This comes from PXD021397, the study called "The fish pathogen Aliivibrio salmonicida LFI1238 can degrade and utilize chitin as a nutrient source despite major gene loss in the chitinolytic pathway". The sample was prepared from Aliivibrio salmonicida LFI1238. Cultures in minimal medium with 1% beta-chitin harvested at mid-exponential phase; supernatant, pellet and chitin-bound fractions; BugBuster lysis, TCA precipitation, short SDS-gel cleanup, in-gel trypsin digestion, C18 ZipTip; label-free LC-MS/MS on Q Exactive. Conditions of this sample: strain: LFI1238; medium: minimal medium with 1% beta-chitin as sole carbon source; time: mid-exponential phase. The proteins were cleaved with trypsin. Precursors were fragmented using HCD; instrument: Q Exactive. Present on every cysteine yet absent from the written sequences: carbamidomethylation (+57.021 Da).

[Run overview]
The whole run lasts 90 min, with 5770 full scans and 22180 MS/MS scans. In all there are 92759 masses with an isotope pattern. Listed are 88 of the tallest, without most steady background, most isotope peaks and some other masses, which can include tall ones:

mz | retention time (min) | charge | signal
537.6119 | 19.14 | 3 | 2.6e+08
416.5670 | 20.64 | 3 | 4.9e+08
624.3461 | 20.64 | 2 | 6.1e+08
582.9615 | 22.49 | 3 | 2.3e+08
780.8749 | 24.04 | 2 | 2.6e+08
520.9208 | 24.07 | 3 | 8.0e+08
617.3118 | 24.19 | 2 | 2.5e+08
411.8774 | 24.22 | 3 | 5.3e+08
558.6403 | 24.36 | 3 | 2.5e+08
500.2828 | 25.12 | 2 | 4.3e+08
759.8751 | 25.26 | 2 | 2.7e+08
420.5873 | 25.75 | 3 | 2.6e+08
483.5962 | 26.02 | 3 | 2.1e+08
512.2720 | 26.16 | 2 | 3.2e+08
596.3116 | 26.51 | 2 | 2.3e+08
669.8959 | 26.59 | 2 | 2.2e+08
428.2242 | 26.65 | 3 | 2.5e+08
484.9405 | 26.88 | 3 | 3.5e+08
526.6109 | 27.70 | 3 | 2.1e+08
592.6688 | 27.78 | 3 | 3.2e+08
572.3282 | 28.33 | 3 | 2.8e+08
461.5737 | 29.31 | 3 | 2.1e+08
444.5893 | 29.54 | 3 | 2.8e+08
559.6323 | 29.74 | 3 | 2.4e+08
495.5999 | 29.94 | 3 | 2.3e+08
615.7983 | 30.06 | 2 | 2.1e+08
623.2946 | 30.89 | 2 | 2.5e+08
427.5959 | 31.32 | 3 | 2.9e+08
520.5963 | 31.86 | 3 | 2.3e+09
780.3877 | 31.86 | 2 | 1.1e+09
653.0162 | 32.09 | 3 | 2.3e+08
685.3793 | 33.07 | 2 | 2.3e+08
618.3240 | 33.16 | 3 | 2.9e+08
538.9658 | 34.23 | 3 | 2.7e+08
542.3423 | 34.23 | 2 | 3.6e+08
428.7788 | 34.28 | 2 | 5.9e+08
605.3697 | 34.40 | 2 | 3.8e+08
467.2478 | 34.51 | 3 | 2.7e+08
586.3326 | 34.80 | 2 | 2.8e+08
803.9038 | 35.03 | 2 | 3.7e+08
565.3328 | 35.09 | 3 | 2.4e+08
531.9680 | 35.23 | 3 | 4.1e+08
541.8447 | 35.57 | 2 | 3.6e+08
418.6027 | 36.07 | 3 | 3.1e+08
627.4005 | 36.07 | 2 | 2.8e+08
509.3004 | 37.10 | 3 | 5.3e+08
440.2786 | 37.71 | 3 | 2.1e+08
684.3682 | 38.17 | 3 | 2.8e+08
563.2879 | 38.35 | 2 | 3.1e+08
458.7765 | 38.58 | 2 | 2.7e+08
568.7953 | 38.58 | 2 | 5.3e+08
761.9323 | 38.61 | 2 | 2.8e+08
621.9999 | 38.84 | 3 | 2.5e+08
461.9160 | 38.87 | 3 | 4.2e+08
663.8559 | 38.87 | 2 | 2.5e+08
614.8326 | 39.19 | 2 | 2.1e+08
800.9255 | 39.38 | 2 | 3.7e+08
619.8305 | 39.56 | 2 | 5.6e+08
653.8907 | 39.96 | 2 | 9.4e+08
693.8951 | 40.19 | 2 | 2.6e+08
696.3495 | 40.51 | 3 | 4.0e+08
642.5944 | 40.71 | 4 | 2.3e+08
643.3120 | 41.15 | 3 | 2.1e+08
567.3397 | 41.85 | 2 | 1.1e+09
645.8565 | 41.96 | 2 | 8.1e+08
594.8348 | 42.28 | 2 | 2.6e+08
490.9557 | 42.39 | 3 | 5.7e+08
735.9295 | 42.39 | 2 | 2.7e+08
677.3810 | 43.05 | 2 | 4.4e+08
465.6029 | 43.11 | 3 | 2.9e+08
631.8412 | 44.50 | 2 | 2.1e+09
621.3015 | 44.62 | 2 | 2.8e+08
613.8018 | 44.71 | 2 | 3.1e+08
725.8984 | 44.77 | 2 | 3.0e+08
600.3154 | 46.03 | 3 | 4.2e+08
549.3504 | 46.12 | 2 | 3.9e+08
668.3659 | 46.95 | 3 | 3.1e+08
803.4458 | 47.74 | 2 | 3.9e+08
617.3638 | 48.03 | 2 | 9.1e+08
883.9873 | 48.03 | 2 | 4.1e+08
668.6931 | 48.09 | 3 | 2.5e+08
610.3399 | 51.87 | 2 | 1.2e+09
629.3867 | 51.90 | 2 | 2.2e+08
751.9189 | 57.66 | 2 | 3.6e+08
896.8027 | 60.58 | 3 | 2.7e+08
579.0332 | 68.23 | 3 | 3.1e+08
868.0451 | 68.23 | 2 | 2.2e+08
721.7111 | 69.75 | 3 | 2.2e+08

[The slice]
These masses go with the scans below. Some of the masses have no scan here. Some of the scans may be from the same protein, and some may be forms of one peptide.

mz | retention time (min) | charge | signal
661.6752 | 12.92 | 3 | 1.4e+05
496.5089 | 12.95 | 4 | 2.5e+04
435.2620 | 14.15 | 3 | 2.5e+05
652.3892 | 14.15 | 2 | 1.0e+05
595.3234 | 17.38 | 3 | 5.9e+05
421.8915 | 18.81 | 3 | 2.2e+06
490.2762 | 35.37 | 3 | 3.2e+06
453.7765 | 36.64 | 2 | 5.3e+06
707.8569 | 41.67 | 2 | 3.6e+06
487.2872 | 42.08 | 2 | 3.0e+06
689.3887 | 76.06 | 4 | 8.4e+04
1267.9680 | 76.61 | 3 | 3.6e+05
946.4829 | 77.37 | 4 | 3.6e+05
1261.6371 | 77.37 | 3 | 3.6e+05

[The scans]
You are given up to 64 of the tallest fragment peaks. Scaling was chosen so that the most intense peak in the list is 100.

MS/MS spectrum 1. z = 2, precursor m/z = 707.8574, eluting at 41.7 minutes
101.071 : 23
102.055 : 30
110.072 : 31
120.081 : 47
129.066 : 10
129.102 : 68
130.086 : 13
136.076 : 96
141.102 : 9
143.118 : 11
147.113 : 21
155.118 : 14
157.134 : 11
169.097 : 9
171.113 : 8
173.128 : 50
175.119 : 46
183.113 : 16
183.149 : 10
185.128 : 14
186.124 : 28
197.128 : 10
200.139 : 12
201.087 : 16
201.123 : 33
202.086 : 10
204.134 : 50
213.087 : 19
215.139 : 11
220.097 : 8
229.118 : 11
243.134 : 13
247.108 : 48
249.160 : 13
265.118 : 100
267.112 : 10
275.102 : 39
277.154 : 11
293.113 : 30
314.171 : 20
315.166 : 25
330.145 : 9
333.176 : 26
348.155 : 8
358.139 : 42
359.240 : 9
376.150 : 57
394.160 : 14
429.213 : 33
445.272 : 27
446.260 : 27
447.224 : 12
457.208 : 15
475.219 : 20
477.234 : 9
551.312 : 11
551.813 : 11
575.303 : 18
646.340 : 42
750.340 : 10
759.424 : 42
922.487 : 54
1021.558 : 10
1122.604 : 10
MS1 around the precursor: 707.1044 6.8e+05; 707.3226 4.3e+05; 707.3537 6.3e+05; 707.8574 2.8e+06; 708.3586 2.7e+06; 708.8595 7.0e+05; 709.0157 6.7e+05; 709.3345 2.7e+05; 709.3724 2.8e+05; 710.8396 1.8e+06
Peak identities: 147.113 y1 +K | 204.134 y2 +G | 333.176 y3 +E | 446.260 y4 +L | 575.303 y5 +E | 646.340 y6 +A | 759.424 y7 +L | 922.487 y8 +Y | 1021.558 y9 +V | 1122.604 y10 +T | 293.113 b2 +EY | 394.160 b3 +T | 129.102 y1-H2O | 130.086 y1-NH3 | 186.124 y2-H2O | 315.166 y3-H2O | 275.102 b2-H2O | 376.150 b3-H2O | 475.219 b4-H2O | 102.055 a1 | 265.118 a2 | 157.134 internal-LA-CO | 173.128 internal-TV-CO | 183.113 internal-TV-H2O | 185.128 internal-LA | 201.087 internal-AE | 201.123 internal-TV | 215.139 internal-EL-CO | 243.134 internal-EL | 249.160 internal-YL-CO | 277.154 internal-YL | 314.171 internal-LAE | 477.234 internal-YLAE | 136.076 imm Y
What it could be:
#1 EYTVYLAELEGK, confident
Protein: Uridine phosphorylase (udp, B6ENM3)

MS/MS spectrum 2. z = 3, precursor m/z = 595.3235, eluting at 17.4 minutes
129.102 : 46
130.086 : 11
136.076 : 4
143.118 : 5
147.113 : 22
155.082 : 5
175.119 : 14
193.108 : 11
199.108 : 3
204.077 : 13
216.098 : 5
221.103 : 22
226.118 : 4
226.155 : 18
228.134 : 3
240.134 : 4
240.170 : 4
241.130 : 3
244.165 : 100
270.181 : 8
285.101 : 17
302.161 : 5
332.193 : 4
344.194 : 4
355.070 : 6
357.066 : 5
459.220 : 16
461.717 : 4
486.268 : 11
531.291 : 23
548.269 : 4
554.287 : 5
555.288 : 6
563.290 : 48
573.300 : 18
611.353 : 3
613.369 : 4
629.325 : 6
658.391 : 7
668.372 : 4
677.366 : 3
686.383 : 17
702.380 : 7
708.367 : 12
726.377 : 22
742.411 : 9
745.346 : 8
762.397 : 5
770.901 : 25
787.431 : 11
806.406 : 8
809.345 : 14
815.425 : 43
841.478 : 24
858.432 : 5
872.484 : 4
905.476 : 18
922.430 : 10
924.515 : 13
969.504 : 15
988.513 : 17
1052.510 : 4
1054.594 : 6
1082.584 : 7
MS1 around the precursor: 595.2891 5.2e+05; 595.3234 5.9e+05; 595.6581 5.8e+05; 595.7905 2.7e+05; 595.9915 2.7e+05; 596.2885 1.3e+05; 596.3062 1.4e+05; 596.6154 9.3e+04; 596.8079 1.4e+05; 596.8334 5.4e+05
Peak identities: 147.113 y1 +K | 244.165 y2 +P | 702.380 y6 | 872.484 y8 +GI | 486.268 b4 | 573.300 b5 +S | 686.383 b6 +I | 815.425 b7 +E | 969.504 b9 +PG | 1082.584 b10 +I | 770.901 b14 2+ | 129.102 y1-H2O | 130.086 y1-NH3 | 226.155 y2-H2O | 241.130 b2-NH3 | 555.288 b5-H2O | 668.372 b6-H2O | 658.391 a6 | 787.431 a7 | 1054.594 a10 | 344.194 internal-SQK | 459.220 internal-SQKD | 611.353 internal-PGISQK
What it could be:
#1 TRLDSIEPGISQKDPK, confident
Protein: Ribonuclease 3 (rnc, B6EKM9)

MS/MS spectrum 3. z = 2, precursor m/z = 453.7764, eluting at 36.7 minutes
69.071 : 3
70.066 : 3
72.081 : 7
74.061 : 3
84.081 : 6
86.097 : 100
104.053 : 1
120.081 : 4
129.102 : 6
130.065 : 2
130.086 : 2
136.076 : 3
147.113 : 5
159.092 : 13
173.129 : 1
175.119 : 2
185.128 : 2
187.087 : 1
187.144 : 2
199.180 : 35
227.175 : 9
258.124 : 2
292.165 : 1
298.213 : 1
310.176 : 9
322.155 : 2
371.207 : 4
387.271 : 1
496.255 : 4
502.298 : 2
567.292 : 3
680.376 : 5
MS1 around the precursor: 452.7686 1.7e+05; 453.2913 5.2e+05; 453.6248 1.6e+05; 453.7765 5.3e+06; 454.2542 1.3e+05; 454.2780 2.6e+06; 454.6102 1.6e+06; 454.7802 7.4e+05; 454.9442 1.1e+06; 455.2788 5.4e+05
Peak identities: 147.113 y1 +K | 310.176 y2 +Y | 496.255 y3 +W | 567.292 y4 +A | 680.376 y5 +L | 227.175 b2 +II | 129.102 y1-H2O | 130.086 y1-NH3 | 292.165 y2-H2O | 199.180 a2 | 185.128 internal-LA | 258.124 internal-AW | 298.213 internal-ILA | 371.207 internal-LAW | 84.081 imm K-NH3 | 86.097 imm L/I | 136.076 imm Y | 159.092 imm W
What it could be:
#1 IILAWYK, confident
Protein: Ribonuclease 3 (rnc, B6EKM9)

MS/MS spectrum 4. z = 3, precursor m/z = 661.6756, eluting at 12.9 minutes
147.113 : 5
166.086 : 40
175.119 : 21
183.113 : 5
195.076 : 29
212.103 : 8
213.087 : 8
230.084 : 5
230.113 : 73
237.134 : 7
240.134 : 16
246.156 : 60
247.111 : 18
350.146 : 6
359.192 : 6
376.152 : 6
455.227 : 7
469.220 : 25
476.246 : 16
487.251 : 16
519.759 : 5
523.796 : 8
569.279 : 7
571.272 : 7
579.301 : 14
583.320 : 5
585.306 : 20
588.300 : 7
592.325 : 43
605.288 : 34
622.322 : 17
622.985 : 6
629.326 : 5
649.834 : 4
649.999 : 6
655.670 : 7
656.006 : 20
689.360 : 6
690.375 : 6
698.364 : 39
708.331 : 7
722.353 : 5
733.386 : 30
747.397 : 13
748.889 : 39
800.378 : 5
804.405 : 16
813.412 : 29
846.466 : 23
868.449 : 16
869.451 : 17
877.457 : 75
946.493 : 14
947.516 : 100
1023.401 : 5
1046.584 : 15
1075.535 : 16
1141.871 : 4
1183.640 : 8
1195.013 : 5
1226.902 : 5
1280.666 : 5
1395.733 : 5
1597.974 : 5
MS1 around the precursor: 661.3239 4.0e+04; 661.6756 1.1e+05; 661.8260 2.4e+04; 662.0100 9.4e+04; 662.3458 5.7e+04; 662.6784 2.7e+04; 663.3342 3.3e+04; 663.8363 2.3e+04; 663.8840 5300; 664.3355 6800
Peak identities: 175.119 y1 +R | 246.156 y2 +A | 476.246 y4 +TE | 605.288 y5 +E | 733.386 y6 +K | 846.466 y7 +L | 947.516 y8 +T | 1046.584 y9 +V | 523.796 y9 2+ | 1183.640 y10 +H | 592.325 y10 2+ | 649.834 y11 2+ +D | 1395.733 y12 +P | 698.364 y12 2+ | 748.889 y13 2+ +T | 813.412 y14 2+ +E | 877.457 y15 2+ +K | 585.306 y15 3+ | 230.113 b2 +TQ | 487.251 b4 +KE | 588.300 b5 +T | 800.378 b7 +PD | 469.220 b8 2+ +H | 569.279 b10 2+ +VT | 583.320 y10-H2O 2+ | 1280.666 y11-H2O | 689.360 y12-H2O 2+ | 804.405 y14-H2O 2+ | 868.449 y15-H2O 2+ | 212.103 b2-H2O | 213.087 b2-NH3 | 571.272 b5-NH3 | 655.670 prec-H2O 3+ | 656.006 prec-NH3 3+ | 237.134 internal-HV | 350.146 internal-PDH | 359.192 internal-KET
What it could be:
#1 TQKETPDHVTLKETEAR, confident
Protein: Uridine phosphorylase (udp, B6ENM3)
Likely interfering peptide: VM(+15.99)EAQGSQLTNK, charge 2, m/z 661.32; its peaks: 147.113 y1 | 247.111 b2 | 376.152 b3 | 690.375 y6 | 747.397 y7 | 946.493 y9 | 1075.535 y10

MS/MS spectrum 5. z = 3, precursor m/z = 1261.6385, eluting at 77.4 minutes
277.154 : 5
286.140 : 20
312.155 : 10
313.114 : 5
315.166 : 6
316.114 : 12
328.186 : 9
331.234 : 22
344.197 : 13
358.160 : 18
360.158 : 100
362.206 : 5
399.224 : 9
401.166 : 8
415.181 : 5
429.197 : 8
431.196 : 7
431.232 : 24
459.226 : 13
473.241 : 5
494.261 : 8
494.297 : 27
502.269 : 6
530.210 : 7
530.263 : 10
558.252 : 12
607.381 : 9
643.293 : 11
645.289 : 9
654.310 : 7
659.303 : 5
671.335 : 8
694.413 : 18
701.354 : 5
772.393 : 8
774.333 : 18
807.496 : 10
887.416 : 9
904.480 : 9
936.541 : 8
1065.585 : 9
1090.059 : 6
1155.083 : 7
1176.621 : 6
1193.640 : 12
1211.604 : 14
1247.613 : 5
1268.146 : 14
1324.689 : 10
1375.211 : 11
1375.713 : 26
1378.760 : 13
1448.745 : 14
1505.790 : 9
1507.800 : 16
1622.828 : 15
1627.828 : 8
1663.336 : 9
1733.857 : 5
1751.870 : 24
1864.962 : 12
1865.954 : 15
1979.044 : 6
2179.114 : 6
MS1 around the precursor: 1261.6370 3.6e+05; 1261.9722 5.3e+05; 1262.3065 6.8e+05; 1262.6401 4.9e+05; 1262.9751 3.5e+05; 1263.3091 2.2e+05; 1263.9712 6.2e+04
Peak identities: 331.234 y3 +LAK | 494.297 y4 +Y | 607.381 y5 +L | 694.413 y6 +S | 807.496 y7 +L | 936.541 y8 +E | 1065.585 y9 +E | 1193.640 y10 +Q | 1378.760 y12 +GK | 1507.800 y13 +E | 1622.828 y14 +D | 1751.870 y15 +E | 1864.962 y16 +I | 2179.114 y19 +SNL | 1090.059 y19 2+ | 1211.604 y21 2+ +NE | 1268.146 y22 2+ +L | 1324.689 y23 2+ +L | 1375.211 y24 2+ +T | 1448.745 y25 2+ +F | 360.158 b3 +MLD | 459.226 b4 +V | 530.263 b5 +A | 645.289 b6 +D | 774.333 b7 +E | 887.416 b8 +L | 1176.621 y10-NH3 | 1733.857 y15-H2O | 431.232 a4 | 502.269 a5 | 277.154 internal-LY | 286.140 internal-DVA | 315.166 internal-SNL | 316.114 internal-ADE | 328.186 internal-LDV | 344.197 internal-LFT-H2O | 358.160 internal-DEL | 362.206 internal-LFT | 399.224 internal-LDVA | 401.166 internal-DVAD | 415.181 internal-VADE | 429.197 internal-ADEL | 1375.713 y24 2+ isotope | 1865.954 y16 isotope
What it could be:
#1 MLDVADELFTLLNESNLIEDEGKQEELSLYLAK, confident
Protein: Multidrug DMT transporter permease (VSAL_I0676, B6EGE5)

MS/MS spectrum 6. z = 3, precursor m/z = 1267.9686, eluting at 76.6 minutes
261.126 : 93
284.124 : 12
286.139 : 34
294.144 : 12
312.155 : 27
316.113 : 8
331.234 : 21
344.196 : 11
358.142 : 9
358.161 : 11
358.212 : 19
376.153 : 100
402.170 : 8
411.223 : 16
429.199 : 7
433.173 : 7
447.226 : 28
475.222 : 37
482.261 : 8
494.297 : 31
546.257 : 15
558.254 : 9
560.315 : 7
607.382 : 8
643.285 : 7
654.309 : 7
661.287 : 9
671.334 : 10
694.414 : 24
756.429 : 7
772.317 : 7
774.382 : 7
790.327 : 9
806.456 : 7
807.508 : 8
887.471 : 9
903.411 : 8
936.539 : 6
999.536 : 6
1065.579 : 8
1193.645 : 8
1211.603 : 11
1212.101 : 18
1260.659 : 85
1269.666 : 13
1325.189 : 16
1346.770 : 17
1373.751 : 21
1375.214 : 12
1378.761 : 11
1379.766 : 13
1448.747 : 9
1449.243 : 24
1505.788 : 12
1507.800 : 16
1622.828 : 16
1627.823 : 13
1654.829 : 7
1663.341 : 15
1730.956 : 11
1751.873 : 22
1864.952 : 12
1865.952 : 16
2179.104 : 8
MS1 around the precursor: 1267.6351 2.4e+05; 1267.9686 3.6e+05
Peak identities: 331.234 y3 +LAK | 494.297 y4 +Y | 607.382 y5 +L | 694.414 y6 +S | 807.508 y7 +L | 936.539 y8 +E | 1065.579 y9 +E | 1193.645 y10 +Q | 1378.761 y12 +GK | 1507.800 y13 +E | 1622.828 y14 +D | 1751.873 y15 +E | 1864.952 y16 +I | 2179.104 y19 +SNL | 1212.101 y21 2+ +N(+0.98)E | 1325.189 y23 2+ +LL | 1449.243 y25 2+ +FT | 1505.788 y26 2+ +L | 1627.823 y28 2+ +DE | 1663.341 y29 2+ +A | 261.126 b2 +M(+15.99)L | 376.153 b3 +D | 475.222 b4 +V | 546.257 b5 +A | 661.287 b6 +D | 790.327 b7 +E | 903.411 b8 +L | 1654.829 y29-NH3 2+ | 312.155 b3-CH4SO | 358.142 b3-H2O | 411.223 b4-CH4SO | 482.261 b5-CH4SO | 772.317 b7-H2O | 447.226 a4 | 286.139 internal-DVA | 316.113 internal-ADE | 358.161 internal-DEL | 429.199 internal-ADEL | 1379.766 y12 isotope | 1865.952 y16 isotope
What it could be:
#1 M(+15.99)LDVADELFTLLN(+0.98)ESNLIEDEGKQEELSLYLAK with an M+2 precursor, possible
#2 M(+15.99)LDVADELFTLLNESN(+0.98)LIEDEGKQEELSLYLAK with an M+2 precursor, unlikely
#3 M(+15.99)LDVADELFTLLNESNLIEDEGKQEELSLYLAK with an M+3 precursor, unlikely
A deamidated peptide is hard to tell from a heavier isotope of the unmodified one.
Protein: Multidrug DMT transporter permease (VSAL_I0676, B6EGE5)

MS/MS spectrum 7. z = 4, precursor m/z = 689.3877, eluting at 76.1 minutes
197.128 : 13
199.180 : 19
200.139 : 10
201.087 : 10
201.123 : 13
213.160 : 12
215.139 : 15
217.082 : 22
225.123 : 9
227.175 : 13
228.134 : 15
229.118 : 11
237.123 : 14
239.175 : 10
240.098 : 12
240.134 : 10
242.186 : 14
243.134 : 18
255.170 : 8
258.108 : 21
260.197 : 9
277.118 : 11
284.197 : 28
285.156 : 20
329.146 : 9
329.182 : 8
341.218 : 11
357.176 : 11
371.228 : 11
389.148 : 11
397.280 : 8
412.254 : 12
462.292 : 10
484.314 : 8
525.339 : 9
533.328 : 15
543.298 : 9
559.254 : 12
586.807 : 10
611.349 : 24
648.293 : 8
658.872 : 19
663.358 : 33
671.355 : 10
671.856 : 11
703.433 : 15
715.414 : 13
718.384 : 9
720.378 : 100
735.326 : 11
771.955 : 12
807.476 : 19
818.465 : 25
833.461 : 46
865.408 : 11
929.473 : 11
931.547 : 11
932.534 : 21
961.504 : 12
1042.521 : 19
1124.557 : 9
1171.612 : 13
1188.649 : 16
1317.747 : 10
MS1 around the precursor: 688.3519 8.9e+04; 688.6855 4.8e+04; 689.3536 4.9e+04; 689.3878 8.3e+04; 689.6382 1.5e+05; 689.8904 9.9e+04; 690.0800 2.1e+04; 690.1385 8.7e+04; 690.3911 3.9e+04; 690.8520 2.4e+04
Peak identities: no assignments
What it could be: none found

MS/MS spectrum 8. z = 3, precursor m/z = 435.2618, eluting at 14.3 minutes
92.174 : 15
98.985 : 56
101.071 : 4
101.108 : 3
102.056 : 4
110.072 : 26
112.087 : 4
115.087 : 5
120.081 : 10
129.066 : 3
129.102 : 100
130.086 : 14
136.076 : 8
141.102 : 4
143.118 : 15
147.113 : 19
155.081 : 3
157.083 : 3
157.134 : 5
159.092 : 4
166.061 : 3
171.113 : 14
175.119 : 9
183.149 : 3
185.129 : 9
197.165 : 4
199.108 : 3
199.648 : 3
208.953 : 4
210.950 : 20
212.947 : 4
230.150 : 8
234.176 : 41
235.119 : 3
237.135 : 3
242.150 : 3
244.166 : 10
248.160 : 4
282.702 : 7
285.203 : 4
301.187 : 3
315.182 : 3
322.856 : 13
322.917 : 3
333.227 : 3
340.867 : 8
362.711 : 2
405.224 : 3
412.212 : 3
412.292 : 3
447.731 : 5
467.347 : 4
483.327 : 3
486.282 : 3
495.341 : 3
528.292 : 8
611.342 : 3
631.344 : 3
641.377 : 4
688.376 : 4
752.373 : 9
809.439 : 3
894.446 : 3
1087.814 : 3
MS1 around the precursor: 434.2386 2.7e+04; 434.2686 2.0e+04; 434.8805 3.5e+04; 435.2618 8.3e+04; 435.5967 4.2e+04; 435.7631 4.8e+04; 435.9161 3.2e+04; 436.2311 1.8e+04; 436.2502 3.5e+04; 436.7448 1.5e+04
Peak identities: 147.113 y1 +K | 248.160 y2 +T | 611.342 y5 +YTV | 809.439 y7 +PT | 405.224 y7 2+ | 285.203 b2 +RK | 495.341 b4 +PL | 129.102 y1-H2O | 130.086 y1-NH3 | 230.150 y2-H2O | 467.347 a4 | 101.108 imm K | 112.087 imm R-NH3 | 136.076 imm Y
What it could be:
#1 RKPLPTYTVTK, probable
Protein: Ribonuclease 3 (rnc, B6EKM9)

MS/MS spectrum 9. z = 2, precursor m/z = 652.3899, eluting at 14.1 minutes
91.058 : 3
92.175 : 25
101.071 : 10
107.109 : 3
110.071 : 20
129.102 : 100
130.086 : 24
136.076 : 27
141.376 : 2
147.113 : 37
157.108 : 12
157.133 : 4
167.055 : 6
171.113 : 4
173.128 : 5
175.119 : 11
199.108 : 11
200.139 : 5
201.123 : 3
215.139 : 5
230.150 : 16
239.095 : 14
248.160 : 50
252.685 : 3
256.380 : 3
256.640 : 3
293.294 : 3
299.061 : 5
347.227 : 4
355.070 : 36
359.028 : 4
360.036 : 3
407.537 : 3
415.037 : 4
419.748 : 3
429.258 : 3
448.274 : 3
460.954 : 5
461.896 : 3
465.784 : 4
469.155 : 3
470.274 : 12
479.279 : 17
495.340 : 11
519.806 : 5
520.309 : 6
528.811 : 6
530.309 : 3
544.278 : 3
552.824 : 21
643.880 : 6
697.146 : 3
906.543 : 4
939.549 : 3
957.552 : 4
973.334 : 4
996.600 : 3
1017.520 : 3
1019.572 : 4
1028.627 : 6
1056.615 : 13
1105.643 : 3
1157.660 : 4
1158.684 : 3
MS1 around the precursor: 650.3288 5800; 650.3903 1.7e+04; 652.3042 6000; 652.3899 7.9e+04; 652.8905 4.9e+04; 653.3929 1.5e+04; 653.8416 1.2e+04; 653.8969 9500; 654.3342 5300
The same neutral mass as scan 8, in a different charge state and at about the same time. Recurring here: scan 8's b4, y1 and y2.
Peak identities: 147.113 y1 +K | 248.160 y2 +T | 347.227 y3 +V | 448.274 y4 +T | 1019.572 y9 | 495.340 b4 | 957.552 b8 | 479.279 b8 2+ | 1056.615 b9 +V | 528.811 b9 2+ | 1157.660 b10 +T | 129.102 y1-H2O | 130.086 y1-NH3 | 230.150 y2-H2O | 419.748 b7-H2O 2+ | 939.549 b8-H2O | 470.274 b8-H2O 2+ | 519.806 b9-H2O 2+ | 1028.627 a9 | 643.880 prec-NH3 2+ | 171.113 internal-PT-CO | 173.128 internal-TV-CO | 199.108 internal-PT | 201.123 internal-TV | 136.076 imm Y | 520.309 b9-H2O 2+ isotope
What it could be:
#1 RKPLPTYTVTK, confident
Protein: Ribonuclease 3 (rnc, B6EKM9)

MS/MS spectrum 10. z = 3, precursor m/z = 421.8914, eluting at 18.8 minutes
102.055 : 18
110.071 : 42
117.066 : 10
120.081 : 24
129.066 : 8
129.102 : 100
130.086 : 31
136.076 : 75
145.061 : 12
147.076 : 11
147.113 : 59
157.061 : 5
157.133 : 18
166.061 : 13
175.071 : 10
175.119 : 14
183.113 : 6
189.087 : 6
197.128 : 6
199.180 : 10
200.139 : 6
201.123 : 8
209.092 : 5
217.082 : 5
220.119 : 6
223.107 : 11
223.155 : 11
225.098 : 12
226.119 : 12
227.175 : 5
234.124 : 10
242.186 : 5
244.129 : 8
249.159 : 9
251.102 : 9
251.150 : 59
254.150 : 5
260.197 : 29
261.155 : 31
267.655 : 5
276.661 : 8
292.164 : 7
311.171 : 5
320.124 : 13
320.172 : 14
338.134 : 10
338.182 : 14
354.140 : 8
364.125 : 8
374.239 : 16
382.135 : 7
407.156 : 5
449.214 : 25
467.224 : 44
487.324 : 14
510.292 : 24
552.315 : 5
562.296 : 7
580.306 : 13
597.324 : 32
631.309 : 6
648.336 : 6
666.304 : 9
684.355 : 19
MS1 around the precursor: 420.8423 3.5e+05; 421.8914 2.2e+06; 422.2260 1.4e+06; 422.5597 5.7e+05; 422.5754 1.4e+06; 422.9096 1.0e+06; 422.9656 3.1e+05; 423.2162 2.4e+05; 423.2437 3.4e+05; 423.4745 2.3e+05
Peak identities: 147.113 y1 +K | 260.197 y2 +L | 510.292 y4 +SY | 597.324 y5 +S | 684.355 y6 +S | 251.150 b2 +LH | 338.182 b3 +S | 467.224 b4 +E | 580.306 b5 +L | 129.102 y1-H2O | 130.086 y1-NH3 | 242.186 y2-H2O | 320.172 b3-H2O | 449.214 b4-H2O | 562.296 b5-H2O | 223.155 a2 | 552.315 a5 | 147.076 internal-SS-CO | 157.061 internal-SS-H2O | 175.071 internal-SS | 183.113 internal-LS-H2O | 189.087 internal-SE-CO | 201.123 internal-LS | 217.082 internal-SE | 223.107 internal-SY-CO | 225.098 internal-HS | 251.102 internal-SY | 320.124 internal-SSY-H2O | 338.134 internal-SSY | 354.140 internal-HSE | 102.055 imm E | 110.071 imm H | 136.076 imm Y
What it could be:
#1 LHSELSSSYLK, confident
Protein: DNA-binding transcriptional regulator BolA (bolA, B6EIC2)

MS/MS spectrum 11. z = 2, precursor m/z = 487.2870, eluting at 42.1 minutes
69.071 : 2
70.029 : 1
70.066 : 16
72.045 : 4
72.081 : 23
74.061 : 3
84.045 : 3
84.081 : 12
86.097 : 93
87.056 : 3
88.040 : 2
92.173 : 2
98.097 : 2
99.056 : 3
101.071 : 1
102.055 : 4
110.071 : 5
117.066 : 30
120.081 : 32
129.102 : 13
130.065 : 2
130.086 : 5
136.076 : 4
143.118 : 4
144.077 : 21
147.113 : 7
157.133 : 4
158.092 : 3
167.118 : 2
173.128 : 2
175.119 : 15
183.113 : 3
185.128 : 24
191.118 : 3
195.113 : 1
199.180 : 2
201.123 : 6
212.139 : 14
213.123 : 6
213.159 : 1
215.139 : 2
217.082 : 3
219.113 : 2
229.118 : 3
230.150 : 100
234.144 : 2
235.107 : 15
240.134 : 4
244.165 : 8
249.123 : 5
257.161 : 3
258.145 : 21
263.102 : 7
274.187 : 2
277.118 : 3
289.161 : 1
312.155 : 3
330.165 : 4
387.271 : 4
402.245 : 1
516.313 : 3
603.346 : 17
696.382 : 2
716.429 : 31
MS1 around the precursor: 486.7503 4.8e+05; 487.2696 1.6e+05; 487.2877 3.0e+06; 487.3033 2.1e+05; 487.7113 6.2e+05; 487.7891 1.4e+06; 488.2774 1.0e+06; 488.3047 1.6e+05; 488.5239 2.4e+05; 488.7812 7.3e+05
Peak identities: 147.113 y1 +K | 603.346 y5 | 716.429 y6 +L | 258.145 b3 +ASV | 129.102 y1-H2O | 130.086 y1-NH3 | 257.161 y2-H2O | 240.134 b3-H2O | 230.150 a3 | 157.133 internal-LA-CO | 185.128 internal-LA | 213.159 internal-VL | 72.081 imm V | 84.045 imm E-H2O | 84.081 imm K-NH3 | 86.097 imm L/I | 101.071 imm Q | 102.055 imm E
What it could be:
#1 ASVLAEKQK, probable
Protein: Binding-protein-dependent transport system,inner membrane component (VSAL_I0097, B6EP56)

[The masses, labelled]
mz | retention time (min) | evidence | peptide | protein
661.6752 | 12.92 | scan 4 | TQKETPDHVTLKETEAR | udp
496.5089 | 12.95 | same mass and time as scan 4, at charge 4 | TQKETPDHVTLKETEAR | udp
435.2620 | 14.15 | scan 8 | RKPLPTYTVTK | rnc
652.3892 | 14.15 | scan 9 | RKPLPTYTVTK | rnc
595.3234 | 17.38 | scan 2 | TRLDSIEPGISQKDPK | rnc
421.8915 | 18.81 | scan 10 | LHSELSSSYLK | bolA
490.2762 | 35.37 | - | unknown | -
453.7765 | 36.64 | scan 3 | IILAWYK | rnc
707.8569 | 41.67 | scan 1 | EYTVYLAELEGK | udp
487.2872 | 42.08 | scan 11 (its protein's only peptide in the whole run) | ASVLAEKQK | Binding-protein-dependent transport system,inner membrane component (B6EP56) (rests on one peptide)
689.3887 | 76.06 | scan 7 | unknown | -
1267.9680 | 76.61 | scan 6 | M(+15.99)LDVADELFTLLN(+0.98)ESNLIEDEGKQEELSLYLAK with an M+2 precursor (uncertain) | Multidrug DMT transporter permease (B6EGE5)
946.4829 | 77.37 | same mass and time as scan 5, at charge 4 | MLDVADELFTLLNESNLIEDEGKQEELSLYLAK | Multidrug DMT transporter permease (B6EGE5)
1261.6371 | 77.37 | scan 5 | MLDVADELFTLLNESNLIEDEGKQEELSLYLAK | Multidrug DMT transporter permease (B6EGE5)

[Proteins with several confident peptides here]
- Scans 1 and 4: 2 peptides of Uridine phosphorylase (udp, B6ENM3). These scans cover residues 48-59 and 223-239 of its 252 residues.
- Scans 2, 3, 8 and 9: 3 peptides of Ribonuclease 3 (rnc, B6EKM9). These scans cover residues 134-156 and 167-177 of its 223 residues.